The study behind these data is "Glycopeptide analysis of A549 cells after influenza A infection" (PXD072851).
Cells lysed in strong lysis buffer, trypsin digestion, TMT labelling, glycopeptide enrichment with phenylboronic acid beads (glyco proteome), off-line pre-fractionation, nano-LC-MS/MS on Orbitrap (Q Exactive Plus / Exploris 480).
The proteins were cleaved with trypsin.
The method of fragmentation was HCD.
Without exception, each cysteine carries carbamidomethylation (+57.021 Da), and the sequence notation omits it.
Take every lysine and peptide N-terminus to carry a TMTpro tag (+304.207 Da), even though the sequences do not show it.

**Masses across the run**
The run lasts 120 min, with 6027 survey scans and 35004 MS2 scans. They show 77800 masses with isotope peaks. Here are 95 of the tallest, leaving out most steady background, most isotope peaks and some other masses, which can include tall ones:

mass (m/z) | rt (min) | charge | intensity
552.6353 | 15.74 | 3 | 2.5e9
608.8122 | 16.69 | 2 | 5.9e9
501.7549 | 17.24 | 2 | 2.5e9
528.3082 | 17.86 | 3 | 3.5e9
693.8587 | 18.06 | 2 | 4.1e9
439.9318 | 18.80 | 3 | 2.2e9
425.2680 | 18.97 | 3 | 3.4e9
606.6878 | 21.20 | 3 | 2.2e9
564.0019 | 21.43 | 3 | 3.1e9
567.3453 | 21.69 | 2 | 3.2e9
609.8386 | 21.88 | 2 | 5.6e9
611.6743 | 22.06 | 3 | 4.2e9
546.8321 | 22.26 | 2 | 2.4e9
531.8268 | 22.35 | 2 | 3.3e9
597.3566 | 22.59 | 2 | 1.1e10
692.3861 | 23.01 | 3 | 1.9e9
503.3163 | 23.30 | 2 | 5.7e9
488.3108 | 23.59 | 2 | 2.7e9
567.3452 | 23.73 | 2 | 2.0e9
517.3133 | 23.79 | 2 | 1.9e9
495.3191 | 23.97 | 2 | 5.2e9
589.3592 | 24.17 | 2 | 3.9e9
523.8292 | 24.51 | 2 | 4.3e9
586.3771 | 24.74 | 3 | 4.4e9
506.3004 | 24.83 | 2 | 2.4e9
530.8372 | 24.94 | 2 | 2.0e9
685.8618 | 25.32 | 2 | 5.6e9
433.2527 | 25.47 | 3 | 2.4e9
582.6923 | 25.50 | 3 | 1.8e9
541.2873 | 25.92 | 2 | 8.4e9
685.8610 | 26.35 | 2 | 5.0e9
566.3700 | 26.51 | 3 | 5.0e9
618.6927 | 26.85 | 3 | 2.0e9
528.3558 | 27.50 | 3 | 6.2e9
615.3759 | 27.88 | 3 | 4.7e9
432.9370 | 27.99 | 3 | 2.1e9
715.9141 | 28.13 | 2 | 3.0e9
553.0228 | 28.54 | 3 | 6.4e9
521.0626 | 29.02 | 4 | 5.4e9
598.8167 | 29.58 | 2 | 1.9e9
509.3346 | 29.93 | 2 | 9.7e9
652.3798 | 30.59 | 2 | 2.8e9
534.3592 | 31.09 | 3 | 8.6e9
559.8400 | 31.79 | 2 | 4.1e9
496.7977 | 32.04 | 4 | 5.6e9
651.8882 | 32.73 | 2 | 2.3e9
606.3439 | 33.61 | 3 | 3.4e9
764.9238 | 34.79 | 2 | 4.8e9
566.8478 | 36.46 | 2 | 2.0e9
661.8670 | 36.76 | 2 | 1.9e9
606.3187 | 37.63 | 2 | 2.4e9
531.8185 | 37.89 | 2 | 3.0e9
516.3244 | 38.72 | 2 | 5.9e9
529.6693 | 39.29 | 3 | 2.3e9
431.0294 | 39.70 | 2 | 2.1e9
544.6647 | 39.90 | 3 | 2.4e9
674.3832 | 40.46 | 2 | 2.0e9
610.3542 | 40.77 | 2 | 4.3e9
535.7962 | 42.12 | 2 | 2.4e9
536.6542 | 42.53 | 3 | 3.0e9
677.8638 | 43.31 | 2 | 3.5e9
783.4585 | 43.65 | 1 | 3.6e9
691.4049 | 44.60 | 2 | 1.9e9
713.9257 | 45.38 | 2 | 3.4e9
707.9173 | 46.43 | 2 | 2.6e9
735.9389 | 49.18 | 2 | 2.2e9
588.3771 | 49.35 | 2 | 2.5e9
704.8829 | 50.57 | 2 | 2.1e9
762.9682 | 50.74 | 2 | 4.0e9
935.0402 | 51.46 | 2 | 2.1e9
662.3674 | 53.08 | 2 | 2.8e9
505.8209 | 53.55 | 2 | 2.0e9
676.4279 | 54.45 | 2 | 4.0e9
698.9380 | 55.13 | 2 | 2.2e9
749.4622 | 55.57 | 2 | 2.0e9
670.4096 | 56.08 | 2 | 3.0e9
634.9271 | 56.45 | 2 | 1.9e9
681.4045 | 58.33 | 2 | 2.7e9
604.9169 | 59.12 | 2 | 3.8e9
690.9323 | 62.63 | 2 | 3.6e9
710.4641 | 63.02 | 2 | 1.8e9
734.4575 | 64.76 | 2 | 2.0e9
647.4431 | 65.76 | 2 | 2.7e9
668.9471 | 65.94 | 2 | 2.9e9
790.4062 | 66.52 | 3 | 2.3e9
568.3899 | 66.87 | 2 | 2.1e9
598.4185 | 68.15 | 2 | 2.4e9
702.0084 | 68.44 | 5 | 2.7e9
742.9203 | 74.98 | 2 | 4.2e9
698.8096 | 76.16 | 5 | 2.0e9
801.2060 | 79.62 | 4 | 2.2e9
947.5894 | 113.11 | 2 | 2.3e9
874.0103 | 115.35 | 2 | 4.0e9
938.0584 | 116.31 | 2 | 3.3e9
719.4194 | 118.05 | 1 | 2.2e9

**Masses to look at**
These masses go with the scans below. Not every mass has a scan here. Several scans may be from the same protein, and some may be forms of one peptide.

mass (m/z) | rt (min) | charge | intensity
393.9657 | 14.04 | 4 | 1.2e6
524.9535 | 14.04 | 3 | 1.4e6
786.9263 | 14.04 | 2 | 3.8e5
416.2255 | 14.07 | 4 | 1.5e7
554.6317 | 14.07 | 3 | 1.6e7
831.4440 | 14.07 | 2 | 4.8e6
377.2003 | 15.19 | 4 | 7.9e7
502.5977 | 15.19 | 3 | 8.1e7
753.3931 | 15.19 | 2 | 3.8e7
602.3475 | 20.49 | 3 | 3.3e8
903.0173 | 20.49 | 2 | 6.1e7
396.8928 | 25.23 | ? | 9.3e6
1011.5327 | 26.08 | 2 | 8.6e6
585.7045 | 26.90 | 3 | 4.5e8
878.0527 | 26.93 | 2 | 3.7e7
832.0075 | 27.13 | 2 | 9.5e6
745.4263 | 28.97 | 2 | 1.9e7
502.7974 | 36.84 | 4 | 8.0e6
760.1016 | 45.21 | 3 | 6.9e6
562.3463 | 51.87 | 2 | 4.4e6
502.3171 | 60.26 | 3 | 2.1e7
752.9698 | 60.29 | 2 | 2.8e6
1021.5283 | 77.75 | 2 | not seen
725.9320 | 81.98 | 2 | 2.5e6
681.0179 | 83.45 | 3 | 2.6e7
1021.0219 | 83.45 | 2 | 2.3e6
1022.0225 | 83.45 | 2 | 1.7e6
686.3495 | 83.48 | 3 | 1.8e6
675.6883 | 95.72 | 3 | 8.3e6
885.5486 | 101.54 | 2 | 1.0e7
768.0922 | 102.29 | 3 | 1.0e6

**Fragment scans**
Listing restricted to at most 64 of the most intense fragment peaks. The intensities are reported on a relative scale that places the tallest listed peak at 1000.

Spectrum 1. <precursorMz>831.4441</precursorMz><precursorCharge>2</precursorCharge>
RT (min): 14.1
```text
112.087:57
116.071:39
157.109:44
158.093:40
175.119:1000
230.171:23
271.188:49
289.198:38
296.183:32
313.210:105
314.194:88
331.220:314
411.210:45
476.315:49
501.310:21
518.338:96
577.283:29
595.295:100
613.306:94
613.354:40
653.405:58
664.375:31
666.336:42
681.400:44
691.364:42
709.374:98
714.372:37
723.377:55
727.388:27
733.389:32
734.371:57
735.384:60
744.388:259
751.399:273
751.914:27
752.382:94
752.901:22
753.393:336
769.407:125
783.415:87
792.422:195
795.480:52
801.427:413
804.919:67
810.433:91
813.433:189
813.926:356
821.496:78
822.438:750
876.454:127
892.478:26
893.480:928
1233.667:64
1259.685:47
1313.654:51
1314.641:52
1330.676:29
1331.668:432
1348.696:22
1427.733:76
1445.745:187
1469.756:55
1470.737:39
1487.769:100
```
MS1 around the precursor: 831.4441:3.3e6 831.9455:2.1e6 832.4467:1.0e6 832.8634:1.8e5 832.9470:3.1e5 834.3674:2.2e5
Annotated peaks: 175.119 [y1 +R], 331.220 [y2 +R], 769.407 [y6], 518.338 [b2 +GR], 681.400 [b3 +Y], 893.480 [b5 +PD], 1331.668 [b9], 666.336 [b9^2], 1487.769 [b10 +R], 744.388 [b10^2], 157.109 [y1-H2O], 158.093 [y1-NH3], 313.210 [y2-H2O], 314.194 [y2-NH3], 751.399 [y6-H2O], 752.382 [y6-NH3], 501.310 [b2-NH3], 664.375 [b3-NH3], 876.454 [b5-NH3], 1313.654 [b9-H2O], 1314.641 [b9-NH3], 1469.756 [b10-H2O], 1470.737 [b10-NH3], 735.384 [b10-H2O^2], 653.405 [a3], 822.438 [precursor-H2O^2], 112.087 [imm. R-NH3]
Peptide: GRYPDHSVDRR
Match confidence: secure
Runners-up: none in contention
Source protein: Scaffold attachment factor B1 (SAFB, Q15424)

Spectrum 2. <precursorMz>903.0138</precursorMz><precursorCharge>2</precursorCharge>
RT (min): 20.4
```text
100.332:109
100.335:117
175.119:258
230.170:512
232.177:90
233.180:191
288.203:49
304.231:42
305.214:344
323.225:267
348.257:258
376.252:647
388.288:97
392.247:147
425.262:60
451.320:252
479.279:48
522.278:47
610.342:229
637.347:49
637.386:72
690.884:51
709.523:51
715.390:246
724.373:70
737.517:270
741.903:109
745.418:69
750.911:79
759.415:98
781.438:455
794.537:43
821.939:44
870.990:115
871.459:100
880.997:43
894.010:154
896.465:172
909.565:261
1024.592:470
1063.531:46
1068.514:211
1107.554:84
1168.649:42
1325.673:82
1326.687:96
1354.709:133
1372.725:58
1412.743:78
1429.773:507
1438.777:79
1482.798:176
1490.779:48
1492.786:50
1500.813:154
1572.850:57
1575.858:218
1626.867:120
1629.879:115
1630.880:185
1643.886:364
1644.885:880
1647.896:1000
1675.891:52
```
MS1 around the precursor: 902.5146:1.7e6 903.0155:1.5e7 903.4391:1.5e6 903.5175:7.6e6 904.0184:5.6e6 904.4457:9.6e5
Annotated peaks: 451.320 [y1 +K], 637.386 [y3 +GE], 781.438 [y5 +GS], 896.465 [y6 +D], 1068.514 [y8 +GD], 737.517 [b1 +K], 794.537 [b2 +G], 909.565 [b3 +D], 1024.592 [b4 +D], 1168.649 [b6 +GS], 1354.709 [b8 +GE], 709.523 [a1], 894.010 [precursor-H2O^2], 305.214 [intact tag]
Peptide: KGDDGSGEK
Match confidence: secure
Runners-up: none in contention
Source protein: Scaffold attachment factor B1 (SAFB, Q15424)

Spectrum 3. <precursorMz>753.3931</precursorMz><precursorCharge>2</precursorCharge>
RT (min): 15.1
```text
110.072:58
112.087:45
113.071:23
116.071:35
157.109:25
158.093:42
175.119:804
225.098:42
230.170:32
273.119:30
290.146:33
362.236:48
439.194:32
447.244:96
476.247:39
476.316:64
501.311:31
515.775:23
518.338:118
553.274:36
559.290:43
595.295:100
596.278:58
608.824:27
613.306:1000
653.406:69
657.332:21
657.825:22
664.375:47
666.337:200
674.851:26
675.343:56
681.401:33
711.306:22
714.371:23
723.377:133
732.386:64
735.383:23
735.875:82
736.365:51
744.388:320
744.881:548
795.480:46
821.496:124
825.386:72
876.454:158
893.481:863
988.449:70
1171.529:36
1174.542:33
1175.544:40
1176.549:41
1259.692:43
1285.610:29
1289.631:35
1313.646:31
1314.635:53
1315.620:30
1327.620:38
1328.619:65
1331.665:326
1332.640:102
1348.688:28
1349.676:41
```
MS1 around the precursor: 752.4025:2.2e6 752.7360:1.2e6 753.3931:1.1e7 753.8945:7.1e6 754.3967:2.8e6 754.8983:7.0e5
Against scan 1, this peptide measures about 156.10 Da lighter. The peaks in common include scan 1's b2, b3, b5, b9, b9^2 and y1. Moved by the same mass: that scan's y6 to 613.306 (y5 here).
Annotated peaks: 175.119 [y1 +R], 290.146 [y2 +D], 476.247 [y4 +SV], 613.306 [y5 +H], 825.386 [y7 +PD], 988.449 [y8 +Y], 362.236 [b1 +G], 518.338 [b2 +R], 681.401 [b3 +Y], 893.481 [b5 +PD], 447.244 [b5^2], 515.775 [b6^2 +H], 559.290 [b7^2 +S], 608.824 [b8^2 +V], 1331.665 [b9 +D], 666.337 [b9^2], 157.109 [y1-H2O], 158.093 [y1-NH3], 273.119 [y2-NH3], 595.295 [y5-H2O], 596.278 [y5-NH3], 711.306 [y6-NH3], 501.311 [b2-NH3], 664.375 [b3-NH3], 876.454 [b5-NH3], 1313.646 [b9-H2O], 1314.635 [b9-NH3], 657.332 [b9-H2O^2], 657.825 [b9-NH3^2], 653.406 [a3], 744.388 [precursor-H2O^2], 744.881 [precursor-NH3^2], 225.098 [HS internal], 439.194 [DHSV internal], 110.072 [imm. H], 112.087 [imm. R-NH3]
Peptide: GRYPDHSVDR
Match confidence: secure
Runners-up: none in contention
Source protein: Scaffold attachment factor B1 (SAFB, Q15424)

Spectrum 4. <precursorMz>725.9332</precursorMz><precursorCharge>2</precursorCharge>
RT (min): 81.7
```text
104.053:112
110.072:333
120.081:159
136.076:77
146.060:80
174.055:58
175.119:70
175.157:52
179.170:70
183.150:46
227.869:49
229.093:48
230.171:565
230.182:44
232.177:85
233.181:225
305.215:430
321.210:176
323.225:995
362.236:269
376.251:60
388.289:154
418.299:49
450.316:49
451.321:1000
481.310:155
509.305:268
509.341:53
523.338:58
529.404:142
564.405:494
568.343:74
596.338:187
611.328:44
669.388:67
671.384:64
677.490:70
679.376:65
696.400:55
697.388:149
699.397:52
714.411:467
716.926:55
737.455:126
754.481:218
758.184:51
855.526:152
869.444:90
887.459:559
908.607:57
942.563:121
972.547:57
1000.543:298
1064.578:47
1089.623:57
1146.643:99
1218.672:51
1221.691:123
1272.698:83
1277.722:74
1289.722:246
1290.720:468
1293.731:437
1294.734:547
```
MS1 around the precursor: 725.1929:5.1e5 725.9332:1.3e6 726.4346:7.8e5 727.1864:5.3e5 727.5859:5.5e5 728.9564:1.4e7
Annotated peaks: 451.321 [y1 +K], 564.405 [y2 +L], 754.481 [y3 +W(kyn)], 855.526 [y4 +T], 942.563 [y5 +S], 1089.623 [y6 +F], 362.236 [b1 +G], 509.305 [b2 +F], 596.338 [b3 +S], 697.388 [b4 +T], 887.459 [b5 +W(kyn)], 1000.543 [b6 +L], 737.455 [y3-NH3], 679.376 [b4-H2O], 869.444 [b5-H2O], 481.310 [a2], 568.343 [a3], 669.388 [a4], 972.547 [a6], 716.926 [precursor-H2O^2], 120.081 [imm. F], 305.215 [intact tag]
Peptide: GFSTW(kyn)LK
Match confidence: probable
Runners-up: none in contention
Source protein: Moesin (MSN, P26038)

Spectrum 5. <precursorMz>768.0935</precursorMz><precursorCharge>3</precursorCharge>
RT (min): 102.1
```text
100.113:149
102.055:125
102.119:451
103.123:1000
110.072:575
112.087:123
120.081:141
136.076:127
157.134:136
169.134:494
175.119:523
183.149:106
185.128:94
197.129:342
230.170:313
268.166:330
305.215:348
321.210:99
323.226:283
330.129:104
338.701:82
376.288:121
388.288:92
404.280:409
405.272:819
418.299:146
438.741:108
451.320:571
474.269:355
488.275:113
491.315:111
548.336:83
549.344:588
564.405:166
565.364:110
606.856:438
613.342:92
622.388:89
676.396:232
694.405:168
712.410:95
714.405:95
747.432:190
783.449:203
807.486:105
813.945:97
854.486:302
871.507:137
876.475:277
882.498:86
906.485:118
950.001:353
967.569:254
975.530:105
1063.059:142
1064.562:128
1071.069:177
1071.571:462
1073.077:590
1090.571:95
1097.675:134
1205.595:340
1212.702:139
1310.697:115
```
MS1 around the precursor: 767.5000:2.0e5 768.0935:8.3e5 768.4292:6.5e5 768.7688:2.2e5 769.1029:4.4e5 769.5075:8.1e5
Annotated peaks: 175.119 [y1 +R], 474.269 [y4 +PTT], 871.507 [y8], 1097.675 [y10 +IL], 549.344 [y10^2], 1212.702 [y11 +D], 606.856 [y11^2], 813.945 [y15^2], 906.485 [y17^2 +GQ], 950.001 [y18^2 +S], 404.280 [b1 +V], 491.315 [b2 +S], 548.336 [b3 +G], 676.396 [b4 +Q], 747.432 [b5 +A], 876.475 [b6 +E], 1090.571 [b8 +VD], 1205.595 [b9 +D], 613.342 [y5-NH3], 712.410 [y6-NH3], 783.449 [y7-NH3], 854.486 [y8-NH3], 967.569 [y9-NH3], 1310.697 [y12-NH3], 376.288 [a1], 330.129 [VDD internal], 102.055 [imm. E], 112.087 [imm. R-NH3], 305.215 [intact tag]
Peptide: VSGQAEVDDILAAVRPTTR
Match confidence: secure
Runners-up: none in contention
Source protein: Selenocysteine lyase (SCLY, Q96I15)

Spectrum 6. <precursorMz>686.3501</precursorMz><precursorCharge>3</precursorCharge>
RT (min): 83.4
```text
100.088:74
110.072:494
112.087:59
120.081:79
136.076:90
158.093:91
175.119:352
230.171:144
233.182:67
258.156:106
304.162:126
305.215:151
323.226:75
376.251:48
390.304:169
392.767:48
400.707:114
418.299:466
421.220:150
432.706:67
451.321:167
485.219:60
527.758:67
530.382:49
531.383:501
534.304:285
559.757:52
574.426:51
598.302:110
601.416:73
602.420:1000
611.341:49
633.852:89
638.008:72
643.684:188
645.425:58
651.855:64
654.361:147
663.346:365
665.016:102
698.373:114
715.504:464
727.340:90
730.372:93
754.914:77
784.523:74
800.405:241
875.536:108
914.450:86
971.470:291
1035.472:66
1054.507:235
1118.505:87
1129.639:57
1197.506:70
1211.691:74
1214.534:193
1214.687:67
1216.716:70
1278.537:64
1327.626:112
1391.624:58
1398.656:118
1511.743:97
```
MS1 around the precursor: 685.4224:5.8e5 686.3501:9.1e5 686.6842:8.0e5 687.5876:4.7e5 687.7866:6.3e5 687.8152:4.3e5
Annotated peaks: 175.119 [y1 +R], 485.219 [y3 +YM(ox)], 598.302 [y4 +L], 727.340 [y5 +E], 432.706 [y6^2 +H], 1035.472 [y8 +GN], 418.299 [b1 +I], 531.383 [b2 +L], 602.420 [b3 +A], 715.504 [b4 +L], 875.536 [b5 +C], 730.372 [b10^2], 158.093 [y1-NH3], 258.156 [y2-CH4SO], 421.220 [y3-CH4SO], 534.304 [y4-CH4SO], 663.346 [y5-CH4SO], 800.405 [y6-CH4SO], 400.707 [y6-CH4SO^2], 914.450 [y7-CH4SO], 971.470 [y8-CH4SO], 1118.505 [y9-CH4SO], 1278.537 [y10-CH4SO], 1391.624 [y11-CH4SO], 1129.639 [b8-CH4SO], 390.304 [a1], 574.426 [a3], 665.016 [precursor-CH4SO^3], 110.072 [imm. H], 112.087 [imm. R-NH3], 136.076 [imm. Y], 305.215 [intact tag]
Peptide: ILALCM(ox)GNHELYM(ox)R
Match confidence: secure
Runners-up: none in contention
Source protein: Moesin (MSN, P26038) (or a close relative)

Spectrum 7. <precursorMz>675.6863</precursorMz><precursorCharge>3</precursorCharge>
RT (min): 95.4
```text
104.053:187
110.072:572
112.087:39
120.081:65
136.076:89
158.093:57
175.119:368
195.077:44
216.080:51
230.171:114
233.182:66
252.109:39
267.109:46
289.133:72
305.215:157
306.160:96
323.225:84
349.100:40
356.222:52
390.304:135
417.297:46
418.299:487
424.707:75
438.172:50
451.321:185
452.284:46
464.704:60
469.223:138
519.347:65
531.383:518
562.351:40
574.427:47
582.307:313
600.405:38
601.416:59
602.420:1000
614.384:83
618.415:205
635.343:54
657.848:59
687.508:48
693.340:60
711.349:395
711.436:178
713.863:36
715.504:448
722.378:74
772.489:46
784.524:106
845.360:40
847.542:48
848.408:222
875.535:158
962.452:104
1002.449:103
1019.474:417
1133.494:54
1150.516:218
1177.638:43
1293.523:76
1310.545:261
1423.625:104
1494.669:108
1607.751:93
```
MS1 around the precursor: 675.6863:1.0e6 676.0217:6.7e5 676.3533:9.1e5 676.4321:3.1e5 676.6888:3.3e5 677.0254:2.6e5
Compared with scan 6, this peptide measures about 31.99 Da lighter. Shared peaks include scan 6's b1, b2, b3, b4, b5 and y1.
Annotated peaks: 175.119 [y1 +R], 306.160 [y2 +M], 469.223 [y3 +Y], 582.307 [y4 +L], 711.349 [y5 +E], 848.408 [y6 +H], 424.707 [y6^2], 962.452 [y7 +N], 1019.474 [y8 +G], 1150.516 [y9 +M], 1310.545 [y10 +C], 1423.625 [y11 +L], 1494.669 [y12 +A], 1607.751 [y13 +L], 418.299 [b1 +I], 531.383 [b2 +L], 602.420 [b3 +A], 715.504 [b4 +L], 875.535 [b5 +C], 1177.638 [b8 +MGN], 657.848 [b9^2 +H], 722.378 [b10^2 +E], 158.093 [y1-NH3], 289.133 [y2-NH3], 693.340 [y5-H2O], 1002.449 [y8-NH3], 1133.494 [y9-NH3], 1293.523 [y10-NH3], 713.863 [b10-NH3^2], 390.304 [a1], 574.427 [a3], 687.508 [a4], 847.542 [a5], 252.109 [NH internal], 267.109 [HE internal], 349.100 [CMG internal], 438.172 [GNHE internal], 104.053 [imm. M], 110.072 [imm. H], 112.087 [imm. R-NH3], 136.076 [imm. Y], 305.215 [intact tag]
Peptide: ILALCMGNHELYMR
Match confidence: secure
Runners-up: none in contention
Source protein: Moesin (MSN, P26038) (or a close relative)

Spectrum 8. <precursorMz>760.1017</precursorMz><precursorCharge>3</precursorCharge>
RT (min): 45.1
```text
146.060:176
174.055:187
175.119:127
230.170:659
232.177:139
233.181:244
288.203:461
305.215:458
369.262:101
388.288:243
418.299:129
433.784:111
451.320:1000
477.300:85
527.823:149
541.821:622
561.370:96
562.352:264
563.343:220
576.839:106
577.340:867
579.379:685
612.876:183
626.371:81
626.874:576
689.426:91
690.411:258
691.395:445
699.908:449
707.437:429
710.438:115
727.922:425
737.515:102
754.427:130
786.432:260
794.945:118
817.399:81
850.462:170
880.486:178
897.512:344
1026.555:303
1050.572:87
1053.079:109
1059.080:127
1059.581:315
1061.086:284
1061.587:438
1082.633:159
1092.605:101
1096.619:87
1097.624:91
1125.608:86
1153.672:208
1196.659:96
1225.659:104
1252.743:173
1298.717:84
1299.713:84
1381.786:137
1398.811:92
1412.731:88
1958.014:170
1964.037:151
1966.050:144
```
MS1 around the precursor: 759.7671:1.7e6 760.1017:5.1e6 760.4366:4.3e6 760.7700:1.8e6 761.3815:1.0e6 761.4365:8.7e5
Annotated peaks: 451.320 [y1 +K], 579.379 [y2 +Q], 707.437 [y3 +Q], 897.512 [y4 +W(kyn)], 1026.555 [y5 +E], 1196.659 [y7 +AV], 1412.731 [y9 +SE], 737.515 [b1 +K], 369.262 [b1^2], 433.784 [b2^2 +E], 477.300 [b3^2 +S], 1082.633 [b4 +E], 541.821 [b4^2], 1153.672 [b5 +A], 577.340 [b5^2], 1252.743 [b6 +V], 626.874 [b6^2], 1381.786 [b7 +E], 691.395 [b7^2], 786.432 [b8^2 +W(kyn)], 850.462 [b9^2 +Q], 561.370 [y2-H2O], 562.352 [y2-NH3], 689.426 [y3-H2O], 690.411 [y3-NH3], 880.486 [y4-NH3], 754.427 [precursor-NH3^3], 305.215 [intact tag]
Peptide: KESEAVEW(kyn)QQK
Match confidence: probable
Runners-up: none in contention
Source protein: Moesin (MSN, P26038)

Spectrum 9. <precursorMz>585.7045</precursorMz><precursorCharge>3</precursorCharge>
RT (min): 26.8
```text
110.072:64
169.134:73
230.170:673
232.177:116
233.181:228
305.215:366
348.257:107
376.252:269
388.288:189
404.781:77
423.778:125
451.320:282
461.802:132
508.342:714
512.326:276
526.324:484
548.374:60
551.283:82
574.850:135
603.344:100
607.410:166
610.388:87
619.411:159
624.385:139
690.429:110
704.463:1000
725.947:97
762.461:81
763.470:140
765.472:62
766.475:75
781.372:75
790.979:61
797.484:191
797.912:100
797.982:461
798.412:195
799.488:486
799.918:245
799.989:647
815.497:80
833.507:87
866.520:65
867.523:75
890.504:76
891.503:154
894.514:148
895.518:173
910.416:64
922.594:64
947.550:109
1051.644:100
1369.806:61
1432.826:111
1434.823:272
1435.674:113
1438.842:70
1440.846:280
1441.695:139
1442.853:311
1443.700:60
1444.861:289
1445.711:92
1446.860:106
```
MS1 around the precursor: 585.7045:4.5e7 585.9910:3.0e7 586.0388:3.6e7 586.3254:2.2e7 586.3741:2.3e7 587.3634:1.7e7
Annotated peaks: 451.320 [y1 +K], 508.342 [y2 +G], 607.410 [y3 +V], 704.463 [y4 +P], 833.507 [y5 +E], 947.550 [y6 +N], 690.429 [y7^2 +K], 376.252 [b1 +A], 404.781 [b2^2 +K], 922.594 [b3 +N], 461.802 [b3^2], 1051.644 [b4 +E], 526.324 [b4^2], 574.850 [b5^2 +P], 624.385 [b6^2 +V], 815.497 [y5-H2O], 348.257 [a1], 305.215 [intact tag]
Peptide: AKNEPVGK
Match confidence: secure
Runners-up: none in contention
Source protein: Scaffold attachment factor B1 (SAFB, Q15424)

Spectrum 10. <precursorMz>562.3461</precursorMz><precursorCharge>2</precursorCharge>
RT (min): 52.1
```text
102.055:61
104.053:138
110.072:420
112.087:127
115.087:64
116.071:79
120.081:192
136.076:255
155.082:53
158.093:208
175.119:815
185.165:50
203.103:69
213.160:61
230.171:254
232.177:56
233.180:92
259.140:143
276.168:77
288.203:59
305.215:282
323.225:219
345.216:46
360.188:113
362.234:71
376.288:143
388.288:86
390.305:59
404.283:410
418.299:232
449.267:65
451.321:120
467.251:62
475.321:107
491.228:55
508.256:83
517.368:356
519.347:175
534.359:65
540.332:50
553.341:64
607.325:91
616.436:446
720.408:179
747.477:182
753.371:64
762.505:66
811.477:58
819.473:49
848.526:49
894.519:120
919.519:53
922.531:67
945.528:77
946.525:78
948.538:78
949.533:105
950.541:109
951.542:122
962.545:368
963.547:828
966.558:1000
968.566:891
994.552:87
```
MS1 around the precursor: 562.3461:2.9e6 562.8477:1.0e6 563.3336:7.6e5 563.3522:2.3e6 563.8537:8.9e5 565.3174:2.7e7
Annotated peaks: 175.119 [y1 +R], 276.168 [y2 +T], 508.256 [y4 +MT], 607.325 [y5 +V], 720.408 [y6 +I], 404.283 [b1 +V], 517.368 [b2 +I], 616.436 [b3 +V], 747.477 [b4 +M], 848.526 [b5 +T], 158.093 [y1-NH3], 259.140 [y2-NH3], 360.188 [y3-NH3], 491.228 [y4-NH3], 376.288 [a1], 553.341 [precursor-H2O^2], 104.053 [imm. M], 112.087 [imm. R-NH3], 305.215 [intact tag]
Peptide: VIVMTTR
Match confidence: secure
Runners-up: none in contention
Source protein: Tyrosine-protein phosphatase non-receptor type 6 (PTPN6, P29350) (or a close relative)

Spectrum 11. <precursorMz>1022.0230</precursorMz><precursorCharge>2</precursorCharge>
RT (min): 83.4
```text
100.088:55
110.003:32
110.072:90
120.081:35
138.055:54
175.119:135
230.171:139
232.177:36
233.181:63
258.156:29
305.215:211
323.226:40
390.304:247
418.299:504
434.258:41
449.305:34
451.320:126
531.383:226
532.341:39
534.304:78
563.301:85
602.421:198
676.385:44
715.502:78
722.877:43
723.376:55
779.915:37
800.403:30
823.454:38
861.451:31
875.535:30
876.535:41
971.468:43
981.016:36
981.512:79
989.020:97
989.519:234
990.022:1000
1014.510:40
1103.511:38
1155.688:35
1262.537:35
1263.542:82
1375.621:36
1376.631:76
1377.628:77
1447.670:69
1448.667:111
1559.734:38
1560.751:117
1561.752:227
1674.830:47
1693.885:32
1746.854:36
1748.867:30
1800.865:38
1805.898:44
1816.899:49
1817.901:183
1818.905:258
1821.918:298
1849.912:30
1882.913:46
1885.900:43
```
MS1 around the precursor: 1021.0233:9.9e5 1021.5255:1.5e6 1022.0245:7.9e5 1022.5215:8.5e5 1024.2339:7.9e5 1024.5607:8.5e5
Annotated peaks: 175.119 [y1 +R], 418.299 [b1 +I], 531.383 [b2 +L], 602.421 [b3 +A], 715.502 [b4 +L], 875.535 [b5 +C], 1262.537 [y10-CH4SO], 1375.621 [y11-CH4SO], 1849.912 [b13-NH3], 390.304 [a1], 989.020 [precursor-CH4SO^2], 110.072 [imm. H], 305.215 [intact tag], 876.535 [b5 M+1], 989.519 [precursor-CH4SO^2 M+1], 990.022 [precursor-CH4SO^2 M+2], 1263.542 [y10-CH4SO M+1], 1376.631 [y11-CH4SO M+1], 1377.628 [y11-CH4SO M+2]
Peptide: ILALCM(ox)GNHELYMR picked at isotope +2
Match confidence: uncertain
Runners-up: ILALCMGNHELYM(ox)R picked at isotope +2 [outside chance]
Same sequence; the site is what is uncertain.
Source protein: Moesin (MSN, P26038) (or a close relative), if the peptide is right

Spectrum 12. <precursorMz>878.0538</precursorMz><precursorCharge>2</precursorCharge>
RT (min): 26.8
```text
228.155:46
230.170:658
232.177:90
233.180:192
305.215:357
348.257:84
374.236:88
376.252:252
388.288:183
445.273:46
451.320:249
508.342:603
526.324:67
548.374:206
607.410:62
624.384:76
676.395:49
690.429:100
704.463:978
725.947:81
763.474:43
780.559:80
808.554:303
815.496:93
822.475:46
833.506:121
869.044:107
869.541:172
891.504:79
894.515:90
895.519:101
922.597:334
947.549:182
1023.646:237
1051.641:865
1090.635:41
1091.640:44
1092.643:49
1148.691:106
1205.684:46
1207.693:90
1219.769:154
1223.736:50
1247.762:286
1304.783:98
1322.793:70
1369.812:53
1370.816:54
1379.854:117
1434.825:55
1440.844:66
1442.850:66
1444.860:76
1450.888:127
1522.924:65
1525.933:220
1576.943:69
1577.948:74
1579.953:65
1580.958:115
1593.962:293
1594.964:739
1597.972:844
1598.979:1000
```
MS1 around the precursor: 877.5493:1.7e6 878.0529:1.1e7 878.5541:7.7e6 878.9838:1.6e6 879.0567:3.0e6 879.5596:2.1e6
The same neutral mass as scan 9, at another charge and at about the same time. Shared peaks include scan 9's b6^2, y1, y2, y3, y4, y5, y6 and y7^2.
Annotated peaks: 451.320 [y1 +K], 508.342 [y2 +G], 607.410 [y3 +V], 704.463 [y4 +P], 833.506 [y5 +E], 947.549 [y6 +N], 1379.854 [y7 +K], 690.429 [y7^2], 376.252 [b1 +A], 808.554 [b2 +K], 922.597 [b3 +N], 1051.641 [b4 +E], 526.324 [b4^2], 1148.691 [b5 +P], 1247.762 [b6 +V], 624.384 [b6^2], 1304.783 [b7 +G], 815.496 [y5-H2O], 348.257 [a1], 780.559 [a2], 1023.646 [a4], 1219.769 [a6], 869.044 [precursor-H2O^2], 869.541 [precursor-NH3^2], 676.395 [KNE internal], 305.215 [intact tag]
Peptide: AKNEPVGK
Match confidence: secure
Runners-up: none in contention
Source protein: Scaffold attachment factor B1 (SAFB, Q15424)

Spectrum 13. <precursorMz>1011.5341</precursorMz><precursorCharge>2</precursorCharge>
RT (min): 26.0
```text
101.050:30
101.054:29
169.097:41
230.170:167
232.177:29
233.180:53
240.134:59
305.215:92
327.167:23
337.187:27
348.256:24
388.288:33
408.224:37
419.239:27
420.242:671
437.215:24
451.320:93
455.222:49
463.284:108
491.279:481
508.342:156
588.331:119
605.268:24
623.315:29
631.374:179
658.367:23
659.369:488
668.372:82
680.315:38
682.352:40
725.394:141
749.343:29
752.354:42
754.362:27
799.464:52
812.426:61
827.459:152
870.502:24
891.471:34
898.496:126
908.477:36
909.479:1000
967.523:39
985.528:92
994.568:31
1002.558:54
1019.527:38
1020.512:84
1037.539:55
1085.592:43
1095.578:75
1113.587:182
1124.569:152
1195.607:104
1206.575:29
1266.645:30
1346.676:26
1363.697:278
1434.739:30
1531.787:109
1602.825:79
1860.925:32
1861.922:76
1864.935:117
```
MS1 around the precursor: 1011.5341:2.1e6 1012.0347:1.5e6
Annotated peaks: 451.320 [y1 +K], 508.342 [y2 +G], 668.372 [y3 +C], 725.394 [y4 +G], 812.426 [y5 +S], 909.479 [y6 +P], 1037.539 [y7 +Q], 1124.569 [y8 +S], 1195.607 [y9 +A], 1266.645 [y10 +A], 1363.697 [y11 +P], 682.352 [y11^2], 1434.739 [y12 +A], 1531.787 [y13 +P], 1602.825 [y14 +A], 420.242 [b1 +D], 491.279 [b2 +A], 588.331 [b3 +P], 659.369 [b4 +A], 827.459 [b6 +PA], 898.496 [b7 +A], 985.528 [b8 +S], 1113.587 [b9 +Q], 891.471 [y6-H2O], 1019.527 [y7-H2O], 1020.512 [y7-NH3], 1346.676 [y11-NH3], 967.523 [b8-H2O], 1095.578 [b9-H2O], 463.284 [a2], 631.374 [a4], 799.464 [a6], 870.502 [a7], 1085.592 [a9], 169.097 [AP internal], 240.134 [APA internal], 327.167 [PAAS internal], 337.187 [APAP internal], 408.224 [PAPAA internal], 455.222 [PAASQ internal], 305.215 [intact tag]
Peptide: DAPAPAASQPSGCGK
Match confidence: secure
Runners-up: none in contention
Source protein: Selenocysteine lyase (SCLY, Q96I15)

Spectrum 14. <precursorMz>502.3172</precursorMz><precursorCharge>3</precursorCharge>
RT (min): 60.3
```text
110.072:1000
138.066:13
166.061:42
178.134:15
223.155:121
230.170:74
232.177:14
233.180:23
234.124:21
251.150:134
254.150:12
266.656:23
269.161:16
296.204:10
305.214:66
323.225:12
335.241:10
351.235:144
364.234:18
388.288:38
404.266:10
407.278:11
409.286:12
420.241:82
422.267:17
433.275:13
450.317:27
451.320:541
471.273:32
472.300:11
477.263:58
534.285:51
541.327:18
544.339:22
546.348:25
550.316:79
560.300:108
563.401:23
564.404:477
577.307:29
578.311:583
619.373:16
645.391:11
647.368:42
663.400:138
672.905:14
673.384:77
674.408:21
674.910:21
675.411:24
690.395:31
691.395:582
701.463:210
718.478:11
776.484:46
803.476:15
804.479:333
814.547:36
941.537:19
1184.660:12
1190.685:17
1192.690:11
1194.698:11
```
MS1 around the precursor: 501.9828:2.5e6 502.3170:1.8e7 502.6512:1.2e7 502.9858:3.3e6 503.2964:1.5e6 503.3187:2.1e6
Annotated peaks: 451.320 [y1 +K], 564.404 [y2 +L], 701.463 [y3 +H], 351.235 [y3^2], 814.547 [y4 +I], 420.241 [b1 +D], 477.263 [b2 +G], 578.311 [b3 +T], 691.395 [b4 +I], 804.479 [b5 +I], 941.537 [b6 +H], 471.273 [b6^2], 560.300 [b3-H2O], 673.384 [b4-H2O], 550.316 [a3], 663.400 [a4], 776.484 [a5], 223.155 [IH-CO internal], 251.150 [IH internal], 364.234 [IIH internal], 110.072 [imm. H], 305.214 [intact tag]
Peptide: DGTIIHLK
Match confidence: secure
Runners-up: none in contention
Source protein: Tyrosine-protein phosphatase non-receptor type 6 (PTPN6, P29350)

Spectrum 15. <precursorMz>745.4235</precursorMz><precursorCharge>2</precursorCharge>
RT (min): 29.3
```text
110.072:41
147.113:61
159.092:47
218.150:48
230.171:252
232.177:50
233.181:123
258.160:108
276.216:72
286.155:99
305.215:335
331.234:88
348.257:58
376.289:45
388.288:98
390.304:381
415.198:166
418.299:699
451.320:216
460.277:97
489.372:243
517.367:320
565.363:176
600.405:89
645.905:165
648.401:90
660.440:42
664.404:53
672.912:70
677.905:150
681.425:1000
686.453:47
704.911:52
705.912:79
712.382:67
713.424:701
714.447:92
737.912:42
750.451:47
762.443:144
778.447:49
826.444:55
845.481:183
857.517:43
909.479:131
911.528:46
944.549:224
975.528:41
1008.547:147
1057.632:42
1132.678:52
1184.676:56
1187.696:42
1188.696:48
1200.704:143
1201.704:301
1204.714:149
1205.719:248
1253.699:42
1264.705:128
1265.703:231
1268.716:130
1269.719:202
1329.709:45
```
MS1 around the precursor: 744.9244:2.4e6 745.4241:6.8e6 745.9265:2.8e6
Annotated peaks: 451.320 [y1 +K], 565.363 [y2 +N], 826.444 [y4 +NM(ox)], 418.299 [b1 +I], 517.367 [b2 +V], 664.404 [b3 +M(ox)], 778.447 [b4 +N], 648.401 [y3-CH4SO], 762.443 [y4-CH4SO], 909.479 [y5-CH4SO], 1008.547 [y6-CH4SO], 600.405 [b3-CH4SO], 714.447 [b4-CH4SO], 975.528 [b6-CH4SO], 390.304 [a1], 489.372 [a2], 750.451 [a4], 713.424 [precursor-CH4SO^2], 305.215 [intact tag]
Peptide: IVM(ox)NM(ox)NK
Match confidence: secure
Runners-up: none in contention
Source protein: Very-long-chain 3-oxoacyl-CoA reductase (HSD17B12, Q53GQ0)

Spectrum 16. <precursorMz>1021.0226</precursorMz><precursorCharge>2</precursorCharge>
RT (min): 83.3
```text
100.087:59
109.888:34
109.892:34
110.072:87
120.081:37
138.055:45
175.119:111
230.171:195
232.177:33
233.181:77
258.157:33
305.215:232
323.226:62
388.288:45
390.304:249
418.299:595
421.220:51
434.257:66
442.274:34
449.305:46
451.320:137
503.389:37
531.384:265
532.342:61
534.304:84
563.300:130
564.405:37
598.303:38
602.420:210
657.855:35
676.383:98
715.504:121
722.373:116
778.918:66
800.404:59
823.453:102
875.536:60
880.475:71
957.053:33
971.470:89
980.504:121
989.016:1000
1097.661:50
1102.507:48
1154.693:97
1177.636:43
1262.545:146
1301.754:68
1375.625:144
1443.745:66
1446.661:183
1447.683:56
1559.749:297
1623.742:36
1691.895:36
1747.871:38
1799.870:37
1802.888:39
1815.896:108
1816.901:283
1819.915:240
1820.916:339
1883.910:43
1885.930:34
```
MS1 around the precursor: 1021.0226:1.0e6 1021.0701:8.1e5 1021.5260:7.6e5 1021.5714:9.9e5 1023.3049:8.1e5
Against scan 6, the neutral mass is about 16.00 Da lighter. Recurring here: scan 6's b1, b2, b3, b4, b5, y1 and y4. Shifted by that mass, divided by the ion's charge: scan 6's b10^2 to 722.373.
Annotated peaks: 175.119 [y1 +R], 598.303 [y4 +LYM(ox)], 1623.742 [y13], 418.299 [b1 +I], 531.384 [b2 +L], 602.420 [b3 +A], 715.504 [b4 +L], 875.536 [b5 +C], 1177.636 [b8 +MGN], 657.855 [b9^2 +H], 1443.745 [b10 +E], 722.373 [b10^2], 778.918 [b11^2 +L], 258.157 [y2-CH4SO], 421.220 [y3-CH4SO], 534.304 [y4-CH4SO], 800.404 [y6-CH4SO], 971.470 [y8-CH4SO], 1102.507 [y9-CH4SO], 1262.545 [y10-CH4SO], 1375.625 [y11-CH4SO], 1446.661 [y12-CH4SO], 1559.749 [y13-CH4SO], 390.304 [a1], 503.389 [a2], 110.072 [imm. H], 305.215 [intact tag]
Peptide: ILALCMGNHELYM(ox)R
Match confidence: secure
Runners-up: none in contention
Source protein: Moesin (MSN, P26038) (or a close relative)

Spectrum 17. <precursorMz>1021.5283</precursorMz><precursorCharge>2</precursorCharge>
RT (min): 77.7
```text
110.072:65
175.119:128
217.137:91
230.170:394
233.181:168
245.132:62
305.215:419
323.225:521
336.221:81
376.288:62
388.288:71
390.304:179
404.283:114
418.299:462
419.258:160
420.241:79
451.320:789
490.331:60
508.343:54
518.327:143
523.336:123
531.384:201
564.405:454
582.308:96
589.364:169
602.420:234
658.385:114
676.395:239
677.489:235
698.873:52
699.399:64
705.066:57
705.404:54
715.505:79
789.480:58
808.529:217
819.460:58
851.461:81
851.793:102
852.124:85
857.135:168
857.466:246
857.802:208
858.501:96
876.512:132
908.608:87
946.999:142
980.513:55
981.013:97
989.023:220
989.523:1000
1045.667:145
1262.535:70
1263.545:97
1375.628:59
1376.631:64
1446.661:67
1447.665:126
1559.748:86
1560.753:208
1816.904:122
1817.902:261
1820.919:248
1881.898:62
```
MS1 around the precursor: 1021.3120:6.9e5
Annotated peaks: 175.119 [y1 +R], 582.308 [y4 +LYM], 418.299 [b1 +I], 531.384 [b2 +L], 602.420 [b3 +A], 715.505 [b4 +L], 1262.535 [y10-CH4SO], 1375.628 [y11-CH4SO], 1446.661 [y12-CH4SO], 1559.748 [y13-CH4SO], 390.304 [a1], 989.023 [precursor-CH4SO^2], 110.072 [imm. H], 305.215 [intact tag], 989.523 [precursor-CH4SO^2 M+1], 1263.545 [y10-CH4SO M+1], 1376.631 [y11-CH4SO M+1], 1447.665 [y12-CH4SO M+1], 1560.753 [y13-CH4SO M+1]
Peptide: ILALCM(ox)GNHELYMR picked at isotope +1
Match confidence: favoured
Runners-up: none in contention
Source protein: Moesin (MSN, P26038) (or a close relative), if the peptide is right

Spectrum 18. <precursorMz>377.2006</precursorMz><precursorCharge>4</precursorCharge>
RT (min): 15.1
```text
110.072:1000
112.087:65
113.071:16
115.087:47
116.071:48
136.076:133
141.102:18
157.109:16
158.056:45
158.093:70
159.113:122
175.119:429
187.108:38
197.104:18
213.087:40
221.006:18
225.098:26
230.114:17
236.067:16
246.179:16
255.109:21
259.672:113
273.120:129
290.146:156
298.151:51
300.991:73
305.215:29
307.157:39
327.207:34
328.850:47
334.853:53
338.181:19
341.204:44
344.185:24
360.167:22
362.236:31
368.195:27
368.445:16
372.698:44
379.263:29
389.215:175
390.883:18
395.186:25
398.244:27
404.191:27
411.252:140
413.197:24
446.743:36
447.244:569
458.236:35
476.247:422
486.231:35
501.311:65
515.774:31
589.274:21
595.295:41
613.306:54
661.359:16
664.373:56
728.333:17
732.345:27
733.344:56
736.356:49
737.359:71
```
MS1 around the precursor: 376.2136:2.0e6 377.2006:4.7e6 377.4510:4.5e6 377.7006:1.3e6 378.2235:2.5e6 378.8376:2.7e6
Same neutral mass as scan 3, in a different charge state and at about the same time. The peaks in common include scan 3's b1, b5^2, b6^2, y1, y2, y4 and y5.
Annotated peaks: 175.119 [y1 +R], 290.146 [y2 +D], 389.215 [y3 +V], 476.247 [y4 +S], 613.306 [y5 +H], 307.157 [y5^2], 728.333 [y6 +D], 413.197 [y7^2 +P], 362.236 [b1 +G], 259.672 [b2^2 +R], 341.204 [b3^2 +Y], 447.244 [b5^2 +PD], 515.774 [b6^2 +H], 344.185 [b6^3], 157.109 [y1-H2O], 158.093 [y1-NH3], 273.120 [y2-NH3], 458.236 [y4-H2O], 230.114 [y4-NH3^2], 595.295 [y5-H2O], 298.151 [y5-H2O^2], 404.191 [y7-H2O^2], 501.311 [b2-NH3], 664.373 [b3-NH3], 372.698 [precursor-H2O^4], 159.113 [SV-CO internal], 187.108 [SV internal], 197.104 [HS-CO internal], 213.087 [PD internal], 225.098 [HS internal], 110.072 [imm. H], 112.087 [imm. R-NH3], 136.076 [imm. Y], 305.215 [intact tag]
Peptide: GRYPDHSVDR
Match confidence: secure
Runners-up: none in contention
Source protein: Scaffold attachment factor B1 (SAFB, Q15424)

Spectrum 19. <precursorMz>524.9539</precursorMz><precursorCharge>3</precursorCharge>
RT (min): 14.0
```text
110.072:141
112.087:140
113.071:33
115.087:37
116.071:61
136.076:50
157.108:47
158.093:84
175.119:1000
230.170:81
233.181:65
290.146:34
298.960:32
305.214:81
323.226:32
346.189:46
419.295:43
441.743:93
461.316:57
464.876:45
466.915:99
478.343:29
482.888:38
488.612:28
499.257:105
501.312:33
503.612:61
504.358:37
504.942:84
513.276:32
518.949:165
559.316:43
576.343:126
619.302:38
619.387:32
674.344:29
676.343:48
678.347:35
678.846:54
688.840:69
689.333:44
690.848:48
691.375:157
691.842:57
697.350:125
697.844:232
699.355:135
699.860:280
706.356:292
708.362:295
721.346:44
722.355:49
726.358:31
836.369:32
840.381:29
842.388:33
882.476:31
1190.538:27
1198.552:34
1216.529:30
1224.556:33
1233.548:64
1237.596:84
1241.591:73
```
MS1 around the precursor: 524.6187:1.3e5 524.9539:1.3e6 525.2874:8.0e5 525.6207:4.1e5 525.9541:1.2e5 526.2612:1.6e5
Annotated peaks: 175.119 [y1 +R], 290.146 [y2 +D], 882.476 [y4 +KC], 441.743 [y4^2], 499.257 [y5^2 +D], 461.316 [b1 +R], 576.343 [b2 +D], 691.375 [b3 +D], 346.189 [b3^2], 157.108 [y1-H2O], 158.093 [y1-NH3], 559.316 [b2-NH3], 674.344 [b3-NH3], 518.949 [precursor-H2O^3], 708.362 [DKC internal], 112.087 [imm. R-NH3], 305.214 [intact tag]
Peptide: RDDKCDR
Match confidence: secure
Runners-up: none in contention
Source protein: Scaffold attachment factor B1 (SAFB, Q15424)

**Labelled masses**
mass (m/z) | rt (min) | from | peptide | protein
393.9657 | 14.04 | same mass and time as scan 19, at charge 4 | RDDKCDR | SAFB
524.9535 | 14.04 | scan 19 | RDDKCDR | SAFB
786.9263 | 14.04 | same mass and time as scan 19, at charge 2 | RDDKCDR | SAFB
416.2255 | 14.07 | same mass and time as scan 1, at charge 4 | GRYPDHSVDRR | SAFB
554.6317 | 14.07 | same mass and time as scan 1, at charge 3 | GRYPDHSVDRR | SAFB
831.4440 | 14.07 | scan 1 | GRYPDHSVDRR | SAFB
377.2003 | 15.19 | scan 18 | GRYPDHSVDR | SAFB
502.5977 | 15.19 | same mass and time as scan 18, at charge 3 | GRYPDHSVDR | SAFB
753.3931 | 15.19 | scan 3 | GRYPDHSVDR | SAFB
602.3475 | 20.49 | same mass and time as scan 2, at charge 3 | KGDDGSGEK | SAFB
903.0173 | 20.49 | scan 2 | KGDDGSGEK | SAFB
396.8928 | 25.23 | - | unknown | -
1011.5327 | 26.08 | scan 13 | DAPAPAASQPSGCGK | SCLY
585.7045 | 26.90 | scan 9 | AKNEPVGK | SAFB
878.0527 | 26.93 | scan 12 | AKNEPVGK | SAFB
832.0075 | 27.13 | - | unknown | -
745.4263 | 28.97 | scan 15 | IVM(ox)NM(ox)NK | HSD17B12
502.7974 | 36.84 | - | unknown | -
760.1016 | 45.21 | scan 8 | KESEAVEW(kyn)QQK | MSN
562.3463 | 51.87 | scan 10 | VIVMTTR | PTPN6 (or a close relative)
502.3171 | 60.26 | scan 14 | DGTIIHLK | PTPN6
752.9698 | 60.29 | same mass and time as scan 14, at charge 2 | DGTIIHLK | PTPN6
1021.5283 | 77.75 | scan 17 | ILALCM(ox)GNHELYMR picked at isotope +1 (uncertain) | MSN (or a close relative), if the peptide is right
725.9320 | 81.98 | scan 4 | GFSTW(kyn)LK | MSN
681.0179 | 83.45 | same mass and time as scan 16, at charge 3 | ILALCMGNHELYM(ox)R | MSN (or a close relative)
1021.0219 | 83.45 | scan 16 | ILALCMGNHELYM(ox)R | MSN (or a close relative)
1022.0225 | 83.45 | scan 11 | ILALCM(ox)GNHELYMR picked at isotope +2 (only a guess) | MSN (or a close relative), if the peptide is right
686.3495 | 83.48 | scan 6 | ILALCM(ox)GNHELYM(ox)R | MSN (or a close relative)
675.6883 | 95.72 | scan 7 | ILALCMGNHELYMR | MSN (or a close relative)
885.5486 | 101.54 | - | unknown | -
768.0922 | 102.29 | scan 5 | VSGQAEVDDILAAVRPTTR | SCLY

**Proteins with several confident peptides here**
- Scans 1, 2, 3, 9, 12, 18 and 19: 5 peptides of Scaffold attachment factor B1 (SAFB, Q15424). These scans cover residues 482-489, 515-521, 527-535 and 755-765 of its 915 residues.
- Scans 4, 6, 7, 8 and 16: 3 peptides of Moesin (MSN, P26038). These scans cover residues 54-60, 280-293 and 438-448 of its 577 residues. 1 of the peptides could also come from a close relative. Scans 11 and 17 may belong here too.
- Scans 5 and 13: 2 peptides of Selenocysteine lyase (SCLY, Q96I15). These scans cover residues 10-24 and 171-189 of its 445 residues.
- Scans 10 and 14: 2 peptides of Tyrosine-protein phosphatase non-receptor type 6 (PTPN6, P29350). These scans cover residues 90-97 and 346-352 of its 595 residues. 1 of the peptides could also come from a close relative.